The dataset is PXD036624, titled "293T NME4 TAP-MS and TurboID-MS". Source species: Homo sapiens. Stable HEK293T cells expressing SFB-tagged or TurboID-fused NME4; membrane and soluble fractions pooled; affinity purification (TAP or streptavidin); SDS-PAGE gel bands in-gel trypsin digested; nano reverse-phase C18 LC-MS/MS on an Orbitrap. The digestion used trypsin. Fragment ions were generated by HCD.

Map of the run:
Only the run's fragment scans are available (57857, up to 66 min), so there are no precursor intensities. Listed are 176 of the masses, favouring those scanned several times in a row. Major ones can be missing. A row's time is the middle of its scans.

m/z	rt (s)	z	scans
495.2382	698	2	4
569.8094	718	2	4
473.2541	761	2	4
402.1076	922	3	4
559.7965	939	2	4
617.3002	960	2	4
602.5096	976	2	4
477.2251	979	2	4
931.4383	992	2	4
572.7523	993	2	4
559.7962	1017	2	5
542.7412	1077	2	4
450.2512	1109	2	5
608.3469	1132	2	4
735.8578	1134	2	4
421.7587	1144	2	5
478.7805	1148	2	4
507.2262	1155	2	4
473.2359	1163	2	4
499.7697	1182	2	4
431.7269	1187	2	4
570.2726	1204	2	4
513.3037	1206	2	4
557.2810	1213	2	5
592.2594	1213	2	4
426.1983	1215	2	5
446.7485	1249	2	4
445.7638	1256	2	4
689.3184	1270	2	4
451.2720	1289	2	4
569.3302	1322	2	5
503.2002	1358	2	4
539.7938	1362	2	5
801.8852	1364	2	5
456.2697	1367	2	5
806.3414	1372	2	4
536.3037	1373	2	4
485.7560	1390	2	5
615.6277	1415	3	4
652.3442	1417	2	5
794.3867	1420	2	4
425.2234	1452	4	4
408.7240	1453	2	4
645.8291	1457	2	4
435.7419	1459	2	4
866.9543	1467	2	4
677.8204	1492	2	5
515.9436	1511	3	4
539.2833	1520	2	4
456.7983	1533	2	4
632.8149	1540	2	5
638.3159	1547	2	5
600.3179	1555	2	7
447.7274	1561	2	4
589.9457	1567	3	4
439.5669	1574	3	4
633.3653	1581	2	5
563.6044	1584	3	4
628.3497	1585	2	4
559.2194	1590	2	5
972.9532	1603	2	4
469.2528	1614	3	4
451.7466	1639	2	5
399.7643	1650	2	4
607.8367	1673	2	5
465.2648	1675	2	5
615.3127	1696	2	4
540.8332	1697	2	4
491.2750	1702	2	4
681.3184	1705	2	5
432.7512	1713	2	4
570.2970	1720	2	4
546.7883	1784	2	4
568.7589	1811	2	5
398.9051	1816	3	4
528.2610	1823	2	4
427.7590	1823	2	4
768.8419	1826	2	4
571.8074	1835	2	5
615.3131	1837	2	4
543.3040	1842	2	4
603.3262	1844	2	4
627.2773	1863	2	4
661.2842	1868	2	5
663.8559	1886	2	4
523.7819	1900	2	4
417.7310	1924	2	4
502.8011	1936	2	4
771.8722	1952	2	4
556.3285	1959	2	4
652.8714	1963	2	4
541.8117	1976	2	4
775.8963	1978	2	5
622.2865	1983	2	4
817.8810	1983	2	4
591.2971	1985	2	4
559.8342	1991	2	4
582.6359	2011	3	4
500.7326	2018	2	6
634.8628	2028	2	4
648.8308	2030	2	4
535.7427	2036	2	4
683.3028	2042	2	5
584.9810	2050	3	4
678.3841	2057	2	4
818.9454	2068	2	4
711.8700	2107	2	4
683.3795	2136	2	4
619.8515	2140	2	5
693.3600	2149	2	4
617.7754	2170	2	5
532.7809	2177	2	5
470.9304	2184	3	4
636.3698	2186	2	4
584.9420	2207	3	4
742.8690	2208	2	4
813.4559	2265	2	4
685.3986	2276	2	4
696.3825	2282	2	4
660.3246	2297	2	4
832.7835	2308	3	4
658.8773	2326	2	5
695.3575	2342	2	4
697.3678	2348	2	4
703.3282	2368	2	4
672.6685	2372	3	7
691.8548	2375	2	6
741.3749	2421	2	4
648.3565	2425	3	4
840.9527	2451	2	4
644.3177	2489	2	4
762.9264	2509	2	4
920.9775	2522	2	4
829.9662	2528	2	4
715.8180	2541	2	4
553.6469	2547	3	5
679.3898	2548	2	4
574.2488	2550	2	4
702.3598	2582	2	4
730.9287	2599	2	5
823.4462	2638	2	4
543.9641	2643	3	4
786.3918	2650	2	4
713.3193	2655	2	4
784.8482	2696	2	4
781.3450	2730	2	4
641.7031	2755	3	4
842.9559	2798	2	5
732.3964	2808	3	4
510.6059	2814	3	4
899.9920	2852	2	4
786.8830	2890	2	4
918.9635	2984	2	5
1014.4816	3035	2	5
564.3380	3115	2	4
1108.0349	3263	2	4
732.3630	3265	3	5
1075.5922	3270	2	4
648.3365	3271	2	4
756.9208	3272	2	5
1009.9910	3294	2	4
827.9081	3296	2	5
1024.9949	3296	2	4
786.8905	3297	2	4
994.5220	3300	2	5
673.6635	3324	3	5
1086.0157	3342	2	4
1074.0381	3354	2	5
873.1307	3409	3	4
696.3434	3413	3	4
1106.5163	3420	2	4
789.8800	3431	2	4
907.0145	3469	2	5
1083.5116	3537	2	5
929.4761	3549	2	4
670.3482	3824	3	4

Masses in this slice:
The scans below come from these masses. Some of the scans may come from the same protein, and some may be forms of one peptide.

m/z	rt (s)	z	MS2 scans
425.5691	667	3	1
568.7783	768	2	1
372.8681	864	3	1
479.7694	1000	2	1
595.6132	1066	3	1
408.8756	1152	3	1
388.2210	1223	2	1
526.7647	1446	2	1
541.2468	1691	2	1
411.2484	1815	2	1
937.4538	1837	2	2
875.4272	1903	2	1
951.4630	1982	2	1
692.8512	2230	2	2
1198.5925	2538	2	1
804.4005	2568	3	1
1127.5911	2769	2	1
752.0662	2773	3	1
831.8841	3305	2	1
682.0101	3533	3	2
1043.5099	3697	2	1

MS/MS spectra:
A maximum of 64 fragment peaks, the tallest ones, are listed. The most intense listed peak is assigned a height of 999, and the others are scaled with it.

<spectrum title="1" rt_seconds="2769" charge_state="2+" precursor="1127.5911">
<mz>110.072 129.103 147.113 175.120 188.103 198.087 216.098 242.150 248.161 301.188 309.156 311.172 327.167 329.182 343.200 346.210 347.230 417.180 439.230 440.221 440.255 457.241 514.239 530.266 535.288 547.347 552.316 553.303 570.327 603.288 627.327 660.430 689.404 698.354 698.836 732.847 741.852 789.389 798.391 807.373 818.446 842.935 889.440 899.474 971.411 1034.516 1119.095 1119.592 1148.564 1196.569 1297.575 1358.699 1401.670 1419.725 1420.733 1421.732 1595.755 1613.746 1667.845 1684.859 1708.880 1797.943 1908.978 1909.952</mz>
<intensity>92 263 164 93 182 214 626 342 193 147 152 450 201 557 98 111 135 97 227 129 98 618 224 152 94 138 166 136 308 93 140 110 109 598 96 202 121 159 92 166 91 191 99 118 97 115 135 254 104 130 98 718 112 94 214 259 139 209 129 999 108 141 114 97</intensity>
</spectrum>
Best candidate: NTIQLPTQPLNSEEWDKLK (confident, 99%)
From: Mitochondrial ribonuclease P catalytic subunit (PRORP, O15091)
Peak labels: y14 = 1684.859; y11 = 1358.699; b2 = 216.098; b4 = 457.241; b3 = 329.182; b3-H2O = 311.172; IQ internal = 242.150; b5 = 570.327; y1-H2O = 129.103; b4-H2O = 439.230; b2-H2O = 198.087; PTQ internal = 327.167; y14++ = 842.935; a2 = 188.103; b5-H2O = 552.316; y1 = 147.113; PTQ-H2O internal = 309.156; a3 = 301.188; y15 = 1797.943; b5-NH3 = 553.303; y14-NH3 = 1667.845; y15++ = 899.474; y8 = 1034.516; y16-NH3 = 1908.978; y5 = 689.404; y9 = 1148.564; TIQ internal = 343.200; QLPT internal = 440.255; b13-NH3 = 1419.725; y6 = 818.446

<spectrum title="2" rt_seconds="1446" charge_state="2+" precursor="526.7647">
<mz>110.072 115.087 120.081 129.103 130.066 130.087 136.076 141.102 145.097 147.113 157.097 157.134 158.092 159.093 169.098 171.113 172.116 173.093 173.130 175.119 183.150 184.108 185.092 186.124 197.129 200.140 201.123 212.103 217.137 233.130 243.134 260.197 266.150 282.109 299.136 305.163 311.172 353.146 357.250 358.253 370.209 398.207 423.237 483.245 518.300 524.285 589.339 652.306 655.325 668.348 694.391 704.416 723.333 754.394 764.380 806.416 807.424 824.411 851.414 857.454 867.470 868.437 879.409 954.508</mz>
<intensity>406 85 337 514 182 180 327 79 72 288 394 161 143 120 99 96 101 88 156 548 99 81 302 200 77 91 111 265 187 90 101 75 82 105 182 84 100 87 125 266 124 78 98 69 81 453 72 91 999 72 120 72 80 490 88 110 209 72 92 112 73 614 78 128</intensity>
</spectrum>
Best candidate: SPNVMTTFR (confident, 99%)
From: tRNA methyltransferase 10 homolog C (TRMT10C, Q7L0Y3)
Peak labels: y5 = 655.325; y7 = 868.437; y1 = 175.119; y6 = 754.394; y4 = 524.285; a2 = 157.097; imm. F = 120.081; b2 = 185.092; PN internal = 212.103; b3 = 299.136; y1-NH3 = 158.092; a4 = 370.209; b3-NH3 = 282.109; PNV internal = 311.172; y3 = 423.237; y7-NH3 = 851.414; y2-NH3 = 305.163; PN-CO internal = 184.108; b4 = 398.207; y8++ = 483.245

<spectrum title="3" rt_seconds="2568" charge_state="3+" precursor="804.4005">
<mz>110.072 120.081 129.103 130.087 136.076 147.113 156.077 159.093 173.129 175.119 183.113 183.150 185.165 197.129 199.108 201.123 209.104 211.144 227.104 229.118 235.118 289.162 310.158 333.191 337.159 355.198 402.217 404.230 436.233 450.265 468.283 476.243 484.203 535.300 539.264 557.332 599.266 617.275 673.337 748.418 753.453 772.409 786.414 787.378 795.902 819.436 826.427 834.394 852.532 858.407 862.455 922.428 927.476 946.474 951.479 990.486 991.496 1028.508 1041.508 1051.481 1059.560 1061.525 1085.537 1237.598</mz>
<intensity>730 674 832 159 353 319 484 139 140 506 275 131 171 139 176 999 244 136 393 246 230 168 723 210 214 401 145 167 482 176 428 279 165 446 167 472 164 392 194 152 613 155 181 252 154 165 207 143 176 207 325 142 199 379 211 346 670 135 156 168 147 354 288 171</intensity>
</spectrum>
Best candidate: EVPEKLPEAADFGTTSSLHFVH (probable, 90%)
From: G-rich sequence factor 1 (GRSF1, Q12849)
Peak labels: a2 = 201.123; imm. H = 110.072; imm. F = 120.081; y1 = 156.077; PEKL internal = 468.283; PEK internal = 355.198; y10 = 1085.537; b2 = 229.118; y16++ = 858.407; y7 = 826.427; y8 = 927.476; y4 = 539.264; PEAAD internal = 484.203; y3 = 402.217; y9 = 1028.508

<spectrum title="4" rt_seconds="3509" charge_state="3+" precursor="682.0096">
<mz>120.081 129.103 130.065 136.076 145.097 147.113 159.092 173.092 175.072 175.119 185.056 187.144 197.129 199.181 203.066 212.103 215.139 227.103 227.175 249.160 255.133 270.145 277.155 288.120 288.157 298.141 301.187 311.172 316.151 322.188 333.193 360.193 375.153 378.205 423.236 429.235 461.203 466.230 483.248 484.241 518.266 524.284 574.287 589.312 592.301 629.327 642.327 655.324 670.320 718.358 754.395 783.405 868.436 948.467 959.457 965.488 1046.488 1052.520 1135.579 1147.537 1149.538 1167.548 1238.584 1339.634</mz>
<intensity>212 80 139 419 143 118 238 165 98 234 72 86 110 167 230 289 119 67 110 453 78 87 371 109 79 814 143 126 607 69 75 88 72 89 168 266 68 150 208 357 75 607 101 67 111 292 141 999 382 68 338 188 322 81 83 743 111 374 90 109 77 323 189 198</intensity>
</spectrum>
Against scan 2, the neutral mass is about 991.49 Da heavier. Shared peaks include scan 2's y1, y3, y4, y5, y6, y7 and y8++.
Best candidate: DSIIYLTADSPNVMTTFR (confident, 99%)
From: tRNA methyltransferase 10 homolog C (TRMT10C, Q7L0Y3)
Peak labels: y5 = 655.324; b3-H2O = 298.141; y8 = 965.488; b3 = 316.151; y4 = 524.284; IY-CO internal = 249.160; imm. Y = 136.076; y12++ = 670.320; y9 = 1052.520; IY internal = 277.155; y6 = 754.395; y10 = 1167.548; y7 = 868.436; PN internal = 212.103; b4 = 429.235; y1 = 175.119; b2 = 203.066; imm. F = 120.081; y8++ = 483.248; y12 = 1339.634; y11 = 1238.584; y3 = 423.236; II-CO internal = 199.181; TA internal = 173.092; TA-CO internal = 145.097; PNV internal = 311.172; LT internal = 215.139; b5 = 592.301; II internal = 227.175; LT-H2O internal = 197.129; TAD internal = 288.120; b5-H2O = 574.287; a2 = 175.072; YLT internal = 378.205; YLT-H2O internal = 360.193; LT-CO internal = 187.144; y8-NH3 = 948.467; a3 = 288.157; y10-H2O = 1149.538; TADS internal = 375.153; b2-H2O = 185.056; y2 = 322.188

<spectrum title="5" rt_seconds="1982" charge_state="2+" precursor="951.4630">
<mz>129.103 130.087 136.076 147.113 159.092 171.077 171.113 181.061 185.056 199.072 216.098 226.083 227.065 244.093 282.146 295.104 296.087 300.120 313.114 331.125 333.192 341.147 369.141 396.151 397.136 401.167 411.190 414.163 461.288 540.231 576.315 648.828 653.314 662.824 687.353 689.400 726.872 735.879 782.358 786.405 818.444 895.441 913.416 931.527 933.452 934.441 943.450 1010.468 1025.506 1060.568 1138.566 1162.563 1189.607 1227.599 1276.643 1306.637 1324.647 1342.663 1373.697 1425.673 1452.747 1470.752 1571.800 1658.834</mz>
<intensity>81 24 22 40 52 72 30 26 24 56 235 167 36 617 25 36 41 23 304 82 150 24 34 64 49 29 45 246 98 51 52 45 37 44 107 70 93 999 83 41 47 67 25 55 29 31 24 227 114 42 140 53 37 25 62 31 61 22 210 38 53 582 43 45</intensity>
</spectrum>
Best candidate: NESTPPSEELELDKWK (confident, 99%)
From: tRNA methyltransferase 10 homolog C (TRMT10C, Q7L0Y3)
Peak labels: y12++ = 735.879; b2 = 244.093; y12 = 1470.752; b3-H2O = 313.114; b4-H2O = 414.163; a2 = 216.098; y11 = 1373.697; b2-H2O = 226.083; y2 = 333.192; y11++ = 687.353; y3 = 461.288; y12-H2O++ = 726.872; b3 = 331.125; y1-H2O = 129.103; y5 = 689.400; y10 = 1276.643; y7 = 931.527; y12-H2O = 1452.747; y4 = 576.315; imm. W = 159.092; PPSEE internal = 540.231; y6 = 818.444; y14 = 1658.834; PPSE internal = 411.190; y13 = 1571.800; y8 = 1060.568; y13++ = 786.405; y1 = 147.113; y9 = 1189.607; PPSEEL internal = 653.314; b2-NH3 = 227.065; PPS internal = 282.146; y1-NH3 = 130.087

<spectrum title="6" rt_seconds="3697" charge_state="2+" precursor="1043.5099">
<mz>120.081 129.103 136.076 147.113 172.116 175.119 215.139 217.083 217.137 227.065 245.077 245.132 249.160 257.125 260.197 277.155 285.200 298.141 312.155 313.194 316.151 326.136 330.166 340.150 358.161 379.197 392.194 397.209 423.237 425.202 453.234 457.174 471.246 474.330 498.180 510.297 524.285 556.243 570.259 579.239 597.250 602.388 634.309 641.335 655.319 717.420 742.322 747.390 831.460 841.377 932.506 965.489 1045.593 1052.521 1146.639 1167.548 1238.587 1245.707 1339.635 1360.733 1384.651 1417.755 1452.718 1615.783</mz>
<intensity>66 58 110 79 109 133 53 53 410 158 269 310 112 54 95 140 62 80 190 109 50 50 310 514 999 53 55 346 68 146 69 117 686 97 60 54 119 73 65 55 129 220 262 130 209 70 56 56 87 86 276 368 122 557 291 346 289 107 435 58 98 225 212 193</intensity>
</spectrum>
Compared with scan 4, the neutral mass is about 42.00 Da heavier. Shared peaks include that scan's y3, y4, y5, y8, y9, y10, y11 and y12. Shifted by that mass: scan 4's b4 to 471.246, b5 to 634.309.
Best candidate: [Acetyl]-DSIIYLTADSPNVMTTFR (probable, 85%)
From: tRNA methyltransferase 10 homolog C (TRMT10C, Q7L0Y3)
Peak labels: b3 = 358.161; b4 = 471.246; y9 = 1052.521; b3-H2O = 340.150; y12 = 1339.635; y8 = 965.489; y10 = 1167.548; a3 = 330.166; y11 = 1238.587; b2 = 245.077; b5 = 634.309; y13 = 1452.718; y5 = 655.319; y14 = 1615.783; b2-H2O = 227.065; IY internal = 277.155; y1 = 175.119; y4 = 524.285; IY-CO internal = 249.160; imm. Y = 136.076; b4-H2O = 453.234; y3 = 423.237; imm. F = 120.081; b6 = 747.390; a2 = 217.083; LT internal = 215.139

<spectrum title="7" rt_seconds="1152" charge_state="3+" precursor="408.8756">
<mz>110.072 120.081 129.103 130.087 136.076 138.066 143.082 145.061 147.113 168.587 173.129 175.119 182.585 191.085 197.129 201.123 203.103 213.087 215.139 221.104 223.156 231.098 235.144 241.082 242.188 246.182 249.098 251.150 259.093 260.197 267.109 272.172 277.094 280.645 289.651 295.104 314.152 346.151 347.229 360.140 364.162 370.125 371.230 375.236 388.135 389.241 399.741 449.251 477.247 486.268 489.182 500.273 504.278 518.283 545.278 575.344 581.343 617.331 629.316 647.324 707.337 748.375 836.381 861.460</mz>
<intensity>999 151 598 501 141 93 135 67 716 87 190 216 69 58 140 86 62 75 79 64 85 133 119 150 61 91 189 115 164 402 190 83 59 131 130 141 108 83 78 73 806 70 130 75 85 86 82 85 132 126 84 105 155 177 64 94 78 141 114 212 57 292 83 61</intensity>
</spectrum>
Best candidate: PEHITEEELK (confident, 99%)
From: tRNA methyltransferase 10 homolog C (TRMT10C, Q7L0Y3)
Peak labels: imm. H = 110.072; b3 = 364.162; y1 = 147.113; y1-H2O = 129.103; y1-NH3 = 130.087; y2 = 260.197; y6 = 748.375; y5 = 647.324; EH internal = 267.109; EH-H2O internal = 249.098; y4 = 518.283; EE internal = 259.093; EE-H2O internal = 241.082; IT-H2O internal = 197.129; TE internal = 231.098; b4 = 477.247; b5-H2O++ = 280.645; b5++ = 289.651; y3-H2O = 371.230; HI internal = 251.150; y5-H2O = 629.316; y4-H2O = 500.273; y3 = 389.241; EEE internal = 388.135; HI-CO internal = 223.156; a4 = 449.251; TEEE internal = 489.182; b3-H2O = 346.151; b7 = 836.381; IT internal = 215.139; TE-H2O internal = 213.087; TEE internal = 360.140; EEE-H2O internal = 370.125; b3++ = 182.585; TE-CO internal = 203.103; y7 = 861.460; y2-H2O = 242.188; b6 = 707.337

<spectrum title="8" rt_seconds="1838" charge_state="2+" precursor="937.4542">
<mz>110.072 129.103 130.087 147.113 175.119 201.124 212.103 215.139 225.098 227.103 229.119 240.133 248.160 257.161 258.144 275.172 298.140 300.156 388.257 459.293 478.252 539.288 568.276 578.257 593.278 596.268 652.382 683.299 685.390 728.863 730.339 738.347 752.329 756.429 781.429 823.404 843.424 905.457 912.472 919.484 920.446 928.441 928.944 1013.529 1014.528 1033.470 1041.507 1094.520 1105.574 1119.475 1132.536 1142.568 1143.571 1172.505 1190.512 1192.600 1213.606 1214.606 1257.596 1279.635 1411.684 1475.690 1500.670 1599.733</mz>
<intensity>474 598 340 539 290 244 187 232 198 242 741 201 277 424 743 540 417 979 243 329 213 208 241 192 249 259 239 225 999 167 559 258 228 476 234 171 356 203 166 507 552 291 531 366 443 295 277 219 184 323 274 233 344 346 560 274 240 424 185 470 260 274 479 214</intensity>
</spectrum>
Best candidate: none found

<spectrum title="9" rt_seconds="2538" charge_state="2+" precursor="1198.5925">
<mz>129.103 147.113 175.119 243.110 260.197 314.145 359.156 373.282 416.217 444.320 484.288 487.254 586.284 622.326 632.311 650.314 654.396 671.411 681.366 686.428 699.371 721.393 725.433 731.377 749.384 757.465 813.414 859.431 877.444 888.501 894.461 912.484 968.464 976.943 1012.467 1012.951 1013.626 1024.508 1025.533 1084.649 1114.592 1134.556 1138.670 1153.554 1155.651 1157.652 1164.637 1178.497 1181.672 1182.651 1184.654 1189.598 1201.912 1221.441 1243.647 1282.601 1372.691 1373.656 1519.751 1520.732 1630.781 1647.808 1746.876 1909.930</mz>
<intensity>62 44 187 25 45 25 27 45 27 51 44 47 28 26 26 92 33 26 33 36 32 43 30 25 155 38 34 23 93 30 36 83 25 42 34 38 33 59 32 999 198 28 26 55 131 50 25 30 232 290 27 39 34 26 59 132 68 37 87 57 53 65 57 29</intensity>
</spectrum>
Best candidate: KTGEAYVQFEEPEMANQALLK (confident, 99%)
From: G-rich sequence factor 1 (GRSF1, Q12849)
Peak labels: y10 = 1114.592; b7 = 749.384; b11 = 1282.601; b8 = 877.444; b6 = 650.314; y13 = 1519.751; y12 = 1372.691; y14 = 1647.808; y1-H2O = 129.103; b9 = 1024.508; y11 = 1243.647; y15 = 1746.876; b10 = 1153.554; y14-NH3 = 1630.781; y4 = 444.320; b5 = 487.254; y3 = 373.282; y2 = 260.197; y1 = 147.113; a7 = 721.393; b17++ = 976.943; precursor-H2O++ = 1189.598; y7 = 757.465; y6 = 686.428; b18++ = 1012.467; y8 = 888.501; y16 = 1909.930; y20++ = 1134.556; b4 = 416.217; TGEA internal = 359.156; y11++ = 622.326; b6-H2O = 632.311; ANQ internal = 314.145; b7-H2O = 731.377; b8-H2O = 859.431

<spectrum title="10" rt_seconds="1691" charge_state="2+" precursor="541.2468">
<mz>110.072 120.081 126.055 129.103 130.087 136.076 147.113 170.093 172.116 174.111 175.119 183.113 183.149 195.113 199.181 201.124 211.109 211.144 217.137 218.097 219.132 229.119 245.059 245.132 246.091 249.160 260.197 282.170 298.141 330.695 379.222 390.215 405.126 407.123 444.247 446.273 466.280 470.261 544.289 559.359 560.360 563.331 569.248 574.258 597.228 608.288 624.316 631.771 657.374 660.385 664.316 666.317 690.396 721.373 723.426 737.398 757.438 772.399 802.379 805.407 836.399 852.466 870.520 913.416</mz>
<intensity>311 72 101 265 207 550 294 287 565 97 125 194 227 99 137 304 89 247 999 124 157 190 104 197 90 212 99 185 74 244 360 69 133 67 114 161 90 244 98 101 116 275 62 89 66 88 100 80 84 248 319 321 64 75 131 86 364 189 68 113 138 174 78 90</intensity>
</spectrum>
Best candidate: NMDIAM[Oxidation]GWK (probable, 90%)
From: tRNA methyltransferase 10 homolog C (TRMT10C, Q7L0Y3)
Peak labels: y1 = 147.113; y1-H2O = 129.103; y1-NH3 = 130.087; y7-CH4SO = 772.399; y7 = 836.399; a2 = 218.097; y5-CH4SO = 544.289; b2 = 246.091; y5 = 608.288; y6-CH4SO = 657.374; y6 = 721.373; y3 = 390.215

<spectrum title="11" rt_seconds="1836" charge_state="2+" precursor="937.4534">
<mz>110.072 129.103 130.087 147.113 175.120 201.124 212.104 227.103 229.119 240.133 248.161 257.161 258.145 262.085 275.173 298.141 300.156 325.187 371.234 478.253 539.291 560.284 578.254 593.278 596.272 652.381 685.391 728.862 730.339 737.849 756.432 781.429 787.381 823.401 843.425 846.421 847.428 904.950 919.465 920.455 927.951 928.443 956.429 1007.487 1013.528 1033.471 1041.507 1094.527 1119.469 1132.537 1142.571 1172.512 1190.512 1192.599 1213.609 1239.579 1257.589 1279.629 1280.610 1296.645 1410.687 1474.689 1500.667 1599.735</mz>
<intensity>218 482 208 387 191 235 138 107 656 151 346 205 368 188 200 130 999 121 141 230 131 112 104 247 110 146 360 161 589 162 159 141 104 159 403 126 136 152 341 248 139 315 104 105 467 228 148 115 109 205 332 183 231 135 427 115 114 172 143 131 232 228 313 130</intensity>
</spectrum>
Best candidate: unknown

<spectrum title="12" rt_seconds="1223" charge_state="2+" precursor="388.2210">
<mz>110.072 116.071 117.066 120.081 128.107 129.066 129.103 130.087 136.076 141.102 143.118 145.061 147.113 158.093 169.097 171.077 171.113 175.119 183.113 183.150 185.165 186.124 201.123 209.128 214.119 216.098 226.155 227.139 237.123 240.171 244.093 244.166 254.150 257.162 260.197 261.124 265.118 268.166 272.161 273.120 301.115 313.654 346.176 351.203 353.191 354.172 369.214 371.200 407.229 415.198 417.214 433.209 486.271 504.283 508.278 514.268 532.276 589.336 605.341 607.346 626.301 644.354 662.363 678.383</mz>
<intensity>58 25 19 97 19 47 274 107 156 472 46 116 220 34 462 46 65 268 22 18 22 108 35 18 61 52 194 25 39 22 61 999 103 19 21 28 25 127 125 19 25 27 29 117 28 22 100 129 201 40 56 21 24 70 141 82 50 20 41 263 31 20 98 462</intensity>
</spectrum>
Best candidate: PAVTYPK (confident, 99%)
From: tRNA methyltransferase 10 homolog C (TRMT10C, Q7L0Y3)
Peak labels: y2 = 244.166; a2 = 141.102; y6 = 678.383; b2 = 169.097; y1-H2O = 129.103; y5 = 607.346; y1 = 147.113; y3 = 407.229; y2-H2O = 226.155; imm. Y = 136.076; y4 = 508.278; b3 = 268.166; AVT internal = 272.161; b4-H2O = 351.203; y1-NH3 = 130.087; AVT-H2O internal = 254.150; b4 = 369.214; b5-H2O = 514.268; a5 = 504.283; AV internal = 171.113; b5 = 532.276; AV-CO internal = 143.118; TY-CO internal = 237.123; VT internal = 201.123; YP internal = 261.124; TY internal = 265.118; y2-NH3 = 227.139; VT-H2O internal = 183.113; a3 = 240.171; y5-H2O = 589.336

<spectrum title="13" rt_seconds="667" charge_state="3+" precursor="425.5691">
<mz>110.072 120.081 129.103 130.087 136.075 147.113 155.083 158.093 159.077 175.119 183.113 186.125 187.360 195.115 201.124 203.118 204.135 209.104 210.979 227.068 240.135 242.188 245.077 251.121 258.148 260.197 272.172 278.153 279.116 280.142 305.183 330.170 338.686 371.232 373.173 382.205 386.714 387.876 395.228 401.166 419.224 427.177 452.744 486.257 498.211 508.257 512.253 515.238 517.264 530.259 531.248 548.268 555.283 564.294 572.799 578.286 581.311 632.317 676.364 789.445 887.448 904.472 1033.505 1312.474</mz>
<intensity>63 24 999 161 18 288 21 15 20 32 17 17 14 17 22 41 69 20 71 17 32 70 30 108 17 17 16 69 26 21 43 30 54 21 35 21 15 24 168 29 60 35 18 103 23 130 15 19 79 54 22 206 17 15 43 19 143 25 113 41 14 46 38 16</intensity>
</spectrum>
Best candidate: LKEDLKENTGK (confident, 99%)
From: Mitochondrial ribonuclease P catalytic subunit (PRORP, O15091)
Peak labels: y1-H2O = 129.103; y1 = 147.113; y5 = 548.268; y7++ = 395.228; y1-NH3 = 130.087; y10++ = 581.311; y9-H2O++ = 508.257; y6 = 676.364; b4 = 486.257; y9++ = 517.264; b2 = 242.188; y2 = 204.135; y4 = 419.224; y5-H2O = 530.259; y6++ = 338.686; y8 = 904.472; y10-NH3++ = 572.799; y3 = 305.183; y7 = 789.445; KED internal = 373.173; ED internal = 245.077; y6-NH3++ = 330.170; y10+++ = 387.876; y5-NH3 = 531.248; b3 = 371.232; TG internal = 159.077; y8++ = 452.744; y2-H2O = 186.125; ED-H2O internal = 227.068; y7-NH3++ = 386.714; y8-NH3 = 887.448

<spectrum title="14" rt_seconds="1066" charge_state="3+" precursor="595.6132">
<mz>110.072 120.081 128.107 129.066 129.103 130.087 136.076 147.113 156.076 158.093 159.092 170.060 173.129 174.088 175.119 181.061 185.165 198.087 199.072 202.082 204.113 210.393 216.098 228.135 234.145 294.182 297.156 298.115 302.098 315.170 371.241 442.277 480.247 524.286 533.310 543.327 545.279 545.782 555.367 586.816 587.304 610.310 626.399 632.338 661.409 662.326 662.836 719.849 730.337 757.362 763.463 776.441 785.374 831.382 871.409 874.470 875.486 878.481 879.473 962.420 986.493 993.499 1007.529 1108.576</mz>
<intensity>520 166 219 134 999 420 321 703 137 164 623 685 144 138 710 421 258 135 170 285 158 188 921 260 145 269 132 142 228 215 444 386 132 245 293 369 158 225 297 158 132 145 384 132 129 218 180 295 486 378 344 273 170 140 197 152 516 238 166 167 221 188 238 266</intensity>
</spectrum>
Best candidate: SQMN[Deamidated]SQTEDHALAPVR (probable, 85%) or SQMNSQ[Deamidated]TEDHALAPVR (unlikely, 10%)
The fragments leave the site open.
From: Mitochondrial ribonuclease P catalytic subunit (PRORP, O15091)
Peak labels for the first candidate: b2 = 216.098; y1 = 175.119; imm. H = 110.072; y3 = 371.241; y4 = 442.277; y6 = 626.399; y7 = 763.463; y5 = 555.367; y13++ = 719.849; y10 = 1108.576; y8 = 878.481; y9 = 1007.529; y10-H2O++ = 545.782; b2-NH3 = 199.072; y14++ = 785.374; y1-NH3 = 158.093; y11-NH3++ = 610.310; b2-H2O = 198.087

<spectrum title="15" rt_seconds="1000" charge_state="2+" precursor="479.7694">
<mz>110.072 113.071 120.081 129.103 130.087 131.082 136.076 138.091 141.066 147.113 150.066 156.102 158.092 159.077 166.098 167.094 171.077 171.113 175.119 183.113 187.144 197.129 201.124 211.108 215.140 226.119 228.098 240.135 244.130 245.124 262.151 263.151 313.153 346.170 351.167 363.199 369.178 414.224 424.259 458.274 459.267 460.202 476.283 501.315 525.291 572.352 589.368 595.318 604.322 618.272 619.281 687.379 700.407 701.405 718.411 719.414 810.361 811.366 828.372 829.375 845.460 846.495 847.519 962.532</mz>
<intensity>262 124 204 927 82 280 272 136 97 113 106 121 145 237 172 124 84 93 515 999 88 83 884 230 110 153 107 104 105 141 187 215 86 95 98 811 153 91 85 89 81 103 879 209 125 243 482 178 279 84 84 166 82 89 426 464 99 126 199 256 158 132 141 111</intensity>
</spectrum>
Best candidate: KEELNAVR (probable, 90%)
From: Dystrophin (DMD, P11532)
Peak labels: y1 = 175.119; y5 = 572.352; b3-H2O = 369.178; y1-NH3 = 158.092; b2-H2O = 240.135; y6 = 701.405; y4 = 459.267

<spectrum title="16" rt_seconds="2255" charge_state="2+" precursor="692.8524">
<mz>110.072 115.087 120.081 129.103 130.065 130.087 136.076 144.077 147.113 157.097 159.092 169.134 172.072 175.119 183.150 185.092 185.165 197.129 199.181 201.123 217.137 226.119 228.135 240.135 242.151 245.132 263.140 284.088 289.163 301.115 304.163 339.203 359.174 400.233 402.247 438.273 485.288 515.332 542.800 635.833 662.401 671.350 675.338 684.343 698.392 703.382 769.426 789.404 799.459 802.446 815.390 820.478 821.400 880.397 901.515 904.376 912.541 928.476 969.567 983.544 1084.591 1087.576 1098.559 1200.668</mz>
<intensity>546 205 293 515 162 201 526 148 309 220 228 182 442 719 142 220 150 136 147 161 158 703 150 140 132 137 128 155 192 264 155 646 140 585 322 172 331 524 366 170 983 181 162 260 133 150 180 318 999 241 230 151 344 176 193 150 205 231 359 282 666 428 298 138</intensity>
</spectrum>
Best candidate: NGEN[Deamidated]GIHFLLNR (confident, 99%)
From: G-rich sequence factor 1 (GRSF1, Q12849)
Peak labels: y6 = 799.459; y5 = 662.401; y1 = 175.119; y9 = 1084.591; y6++ = 400.233; imm. H = 110.072; y4 = 515.332; b2 = 172.072; y9++ = 542.800; y8 = 969.567; y8++ = 485.288; y3 = 402.247; imm. F = 120.081; b3 = 301.115; precursor-NH3++ = 684.343; y7 = 912.541; y2 = 289.163; y11++ = 635.833; b3-NH3 = 284.088; LN internal = 228.135; a2 = 144.077

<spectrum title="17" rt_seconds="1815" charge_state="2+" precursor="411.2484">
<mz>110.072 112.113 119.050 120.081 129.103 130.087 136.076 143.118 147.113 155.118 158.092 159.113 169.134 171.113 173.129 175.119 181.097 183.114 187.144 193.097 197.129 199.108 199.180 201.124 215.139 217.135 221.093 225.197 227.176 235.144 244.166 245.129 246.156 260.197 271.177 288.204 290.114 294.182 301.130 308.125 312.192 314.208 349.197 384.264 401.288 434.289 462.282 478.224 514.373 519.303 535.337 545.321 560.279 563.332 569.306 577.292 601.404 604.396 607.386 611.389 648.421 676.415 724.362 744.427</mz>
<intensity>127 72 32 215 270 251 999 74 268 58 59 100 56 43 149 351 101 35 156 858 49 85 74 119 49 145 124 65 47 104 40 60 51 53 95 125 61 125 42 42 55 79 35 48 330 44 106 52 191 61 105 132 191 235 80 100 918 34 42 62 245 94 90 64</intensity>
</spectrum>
Best candidate: GYSLLIR (confident, 99%)
From: Mitochondrial ribonuclease P catalytic subunit (PRORP, O15091)
Peak labels: imm. Y = 136.076; y5 = 601.404; a2 = 193.097; y1 = 175.119; y3 = 401.288; y4 = 514.373; SL-CO internal = 173.129; y2 = 288.204; b2 = 221.093; SL internal = 201.124; y2-NH3 = 271.177; SLL internal = 314.208; LL-CO internal = 199.180; b3-H2O = 290.114; y1-NH3 = 158.092; y3-NH3 = 384.264; LL internal = 227.176; b3 = 308.125; SL-H2O internal = 183.114

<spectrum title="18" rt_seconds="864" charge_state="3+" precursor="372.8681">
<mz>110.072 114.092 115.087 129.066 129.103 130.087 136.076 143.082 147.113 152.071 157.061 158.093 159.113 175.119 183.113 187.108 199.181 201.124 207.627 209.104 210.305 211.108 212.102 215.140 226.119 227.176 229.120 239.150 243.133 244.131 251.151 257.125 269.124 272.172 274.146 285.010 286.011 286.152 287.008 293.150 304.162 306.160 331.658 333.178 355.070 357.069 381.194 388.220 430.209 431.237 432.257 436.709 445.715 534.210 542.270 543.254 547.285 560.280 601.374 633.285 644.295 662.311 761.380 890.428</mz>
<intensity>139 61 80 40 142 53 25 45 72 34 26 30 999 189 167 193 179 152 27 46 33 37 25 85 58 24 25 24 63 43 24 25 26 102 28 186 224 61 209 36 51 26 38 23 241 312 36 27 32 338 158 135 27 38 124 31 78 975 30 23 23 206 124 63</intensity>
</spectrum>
Best candidate: LIEVDDERK (confident, 99%)
From: Small ribosomal subunit protein eS6 (RPS6, P62753)
Peak labels: y5 = 662.311; a2 = 199.181; y3 = 432.257; y1-H2O = 129.103; y7-H2O++ = 436.709; y6 = 761.380; y4 = 547.285; y1 = 147.113; y7 = 890.428; y1-NH3 = 130.087; y5++ = 331.658; y6++ = 381.194; y4++ = 274.146; y3-H2O++ = 207.627; y7++ = 445.715; b2 = 227.176; y5-H2O = 644.295

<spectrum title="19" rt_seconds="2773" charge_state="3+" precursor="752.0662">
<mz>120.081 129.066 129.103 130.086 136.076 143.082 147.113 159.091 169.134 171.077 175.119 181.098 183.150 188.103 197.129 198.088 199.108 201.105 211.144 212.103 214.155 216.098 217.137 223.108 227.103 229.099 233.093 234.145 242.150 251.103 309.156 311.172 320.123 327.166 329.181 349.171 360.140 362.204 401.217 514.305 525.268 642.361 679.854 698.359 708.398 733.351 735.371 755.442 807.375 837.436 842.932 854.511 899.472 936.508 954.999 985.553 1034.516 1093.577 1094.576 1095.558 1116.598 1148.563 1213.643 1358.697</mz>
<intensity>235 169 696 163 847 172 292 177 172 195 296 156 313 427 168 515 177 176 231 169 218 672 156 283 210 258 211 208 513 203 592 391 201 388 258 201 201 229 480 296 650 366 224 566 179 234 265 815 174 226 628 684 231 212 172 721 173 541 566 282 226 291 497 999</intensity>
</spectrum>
The same neutral mass as scan 1, at another charge and at about the same time. Recurring here: that scan's b2, b3, y1, y8, y9, y11, y14++ and y15++.
Best candidate: NTIQLPTQPLNSEEWDKLK (probable, 90%)
From: Mitochondrial ribonuclease P catalytic subunit (PRORP, O15091)
Peak labels: y11 = 1358.697; y1-H2O = 129.103; b2 = 216.098; y14++ = 842.932; PTQ-H2O internal = 309.156; b2-H2O = 198.088; a2 = 188.103; b3-H2O = 311.172; PTQ internal = 327.166; y1 = 147.113; y9 = 1148.563; y12-NH3++ = 735.371; b3 = 329.181; y15++ = 899.472; y11++ = 679.854; imm. W = 159.091; y8 = 1034.516; y16-NH3++ = 954.999; y1-NH3 = 130.086

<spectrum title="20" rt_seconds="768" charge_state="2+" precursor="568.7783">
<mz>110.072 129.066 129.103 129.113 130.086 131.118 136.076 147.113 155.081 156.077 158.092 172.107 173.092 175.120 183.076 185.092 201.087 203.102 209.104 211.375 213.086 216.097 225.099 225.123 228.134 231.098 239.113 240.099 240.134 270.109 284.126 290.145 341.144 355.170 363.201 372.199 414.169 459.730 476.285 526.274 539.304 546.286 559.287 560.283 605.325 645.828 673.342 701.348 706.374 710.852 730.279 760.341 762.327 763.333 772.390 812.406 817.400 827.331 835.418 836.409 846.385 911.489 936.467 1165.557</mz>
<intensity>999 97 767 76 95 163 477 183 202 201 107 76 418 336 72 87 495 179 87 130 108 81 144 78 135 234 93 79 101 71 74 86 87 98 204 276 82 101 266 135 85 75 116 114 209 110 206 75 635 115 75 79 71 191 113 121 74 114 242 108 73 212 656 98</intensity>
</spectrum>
Best candidate: AETETEISTR (confident, 99%)
From: TRAF3-interacting protein 1 (TRAF3IP1, Q8TDR0)
Peak labels: y8 = 936.467; y6 = 706.374; b2 = 201.087; a2 = 173.092; y1 = 175.120; y4 = 476.285; y7 = 835.418; y5 = 605.325; y3 = 363.201; y1-NH3 = 158.092; y8-H2O++ = 459.730; imm. R = 129.113; y7-H2O = 817.400; b3-H2O = 284.126; b2-H2O = 183.076

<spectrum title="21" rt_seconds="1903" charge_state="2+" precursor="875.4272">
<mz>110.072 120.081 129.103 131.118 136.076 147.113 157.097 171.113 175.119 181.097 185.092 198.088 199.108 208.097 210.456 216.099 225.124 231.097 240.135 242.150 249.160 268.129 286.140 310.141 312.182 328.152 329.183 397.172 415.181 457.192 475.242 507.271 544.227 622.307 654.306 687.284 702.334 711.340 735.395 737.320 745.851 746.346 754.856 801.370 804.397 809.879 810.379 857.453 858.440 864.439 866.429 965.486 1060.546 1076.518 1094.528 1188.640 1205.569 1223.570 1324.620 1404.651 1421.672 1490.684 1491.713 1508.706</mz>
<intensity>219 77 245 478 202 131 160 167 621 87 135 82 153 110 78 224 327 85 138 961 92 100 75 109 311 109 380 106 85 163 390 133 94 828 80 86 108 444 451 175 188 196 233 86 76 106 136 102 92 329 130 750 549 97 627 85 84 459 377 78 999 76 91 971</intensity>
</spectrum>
Best candidate: IQSPTEETEIFYHR (confident, 99%)
From: Sideroflexin-4 (SFXN4, Q6P4A7)
Peak labels: y11 = 1421.672; y12 = 1508.706; b2 = 242.150; y4 = 622.307; y7 = 965.486; y8 = 1094.528; y1 = 175.119; y9 = 1223.570; y5 = 735.395; y11++ = 711.340; y3 = 475.242; b3 = 329.183; y10 = 1324.620; y6 = 864.439; b2-NH3 = 225.124; y2 = 312.182; y12++ = 754.856; QS internal = 216.099; imm. H = 110.072; imm. Y = 136.076; y12-NH3++ = 746.346; y12-H2O++ = 745.851; PT-CO internal = 171.113; PTEE internal = 457.192; SP-CO internal = 157.097; PT internal = 199.108; y13-NH3++ = 810.379; SP internal = 185.092; precursor-H2O++ = 866.429; PTE-H2O internal = 310.141; PTE internal = 328.152; y11-H2O++ = 702.334; y13-H2O++ = 809.879; SPT-H2O internal = 268.129; y8-H2O = 1076.518; PT-H2O internal = 181.097; PTEETE internal = 687.284; SPTE internal = 415.181; TE internal = 231.097; y9-H2O = 1205.569; QS-H2O internal = 198.088; y10-NH3++ = 654.306; y11-NH3 = 1404.651; imm. F = 120.081; y12-H2O = 1490.684; SPT internal = 286.140

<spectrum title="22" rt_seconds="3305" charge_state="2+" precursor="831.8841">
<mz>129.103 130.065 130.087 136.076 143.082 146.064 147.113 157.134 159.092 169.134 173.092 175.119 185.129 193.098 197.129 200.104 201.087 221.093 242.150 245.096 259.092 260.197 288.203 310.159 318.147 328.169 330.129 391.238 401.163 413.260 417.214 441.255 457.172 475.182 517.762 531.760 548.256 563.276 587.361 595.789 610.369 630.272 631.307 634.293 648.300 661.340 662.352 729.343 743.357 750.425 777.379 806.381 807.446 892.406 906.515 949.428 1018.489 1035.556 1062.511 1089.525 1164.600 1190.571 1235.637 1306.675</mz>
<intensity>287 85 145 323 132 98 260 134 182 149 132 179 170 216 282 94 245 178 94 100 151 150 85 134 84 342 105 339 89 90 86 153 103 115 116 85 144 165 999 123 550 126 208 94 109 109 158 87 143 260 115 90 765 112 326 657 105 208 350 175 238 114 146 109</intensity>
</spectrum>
Best candidate: [Delta:H(2)C(2)]-M[Oxidation]ATEVAADALGEEWK (possible, 40%)
From: Small ribosomal subunit protein eS6 (RPS6, P62753), if the peptide is right
Peak labels: y1-H2O = 129.103; y1 = 147.113; imm. W = 159.092; y10 = 1089.525; y1-NH3 = 130.087; b4 = 475.182; y5 = 648.300; y9 = 1018.489; b4-H2O = 457.172; b2 = 245.096; a1 = 146.064; a3 = 318.147

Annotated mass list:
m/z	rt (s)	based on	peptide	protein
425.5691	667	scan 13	LKEDLKENTGK	PRORP
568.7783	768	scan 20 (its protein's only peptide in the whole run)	AETETEISTR	TRAF3IP1 (rests on one peptide)
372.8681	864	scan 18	LIEVDDERK	RPS6
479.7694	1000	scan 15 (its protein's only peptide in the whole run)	KEELNAVR	DMD (rests on one peptide)
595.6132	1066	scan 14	SQMN[Deamidated]SQTEDHALAPVR (site uncertain)	PRORP
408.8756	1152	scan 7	PEHITEEELK	TRMT10C
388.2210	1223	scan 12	PAVTYPK	TRMT10C
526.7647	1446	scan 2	SPNVMTTFR	TRMT10C
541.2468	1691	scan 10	NMDIAM[Oxidation]GWK	TRMT10C
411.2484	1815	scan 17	GYSLLIR	PRORP
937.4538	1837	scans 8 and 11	no label	-
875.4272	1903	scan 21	IQSPTEETEIFYHR	SFXN4
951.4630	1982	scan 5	NESTPPSEELELDKWK	TRMT10C
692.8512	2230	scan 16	NGEN[Deamidated]GIHFLLNR	GRSF1
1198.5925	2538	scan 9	KTGEAYVQFEEPEMANQALLK	GRSF1
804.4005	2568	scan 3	EVPEKLPEAADFGTTSSLHFVH	GRSF1
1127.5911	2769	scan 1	NTIQLPTQPLNSEEWDKLK	PRORP
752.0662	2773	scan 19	NTIQLPTQPLNSEEWDKLK	PRORP
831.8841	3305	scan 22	[Delta:H(2)C(2)]-M[Oxidation]ATEVAADALGEEWK (only a guess)	RPS6, if the peptide is right
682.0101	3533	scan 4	DSIIYLTADSPNVMTTFR	TRMT10C
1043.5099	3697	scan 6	[Acetyl]-DSIIYLTADSPNVMTTFR	TRMT10C

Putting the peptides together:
- Scans 1, 13, 14, 17 and 19: 4 peptides of Mitochondrial ribonuclease P catalytic subunit (PRORP, O15091). These scans cover residues 94-137 and 212-218 of its 583 residues.
- Scans 2, 4, 5, 6, 7, 10 and 12: 6 peptides of tRNA methyltransferase 10 homolog C (TRMT10C, Q7L0Y3). These scans cover residues 45-67, 109-118, 186-194 and 285-302 of its 403 residues.
- Scans 3, 9 and 16: 3 peptides of G-rich sequence factor 1 (GRSF1, Q12849). These scans cover residues 177-188, 289-309 and 383-404 of its 480 residues.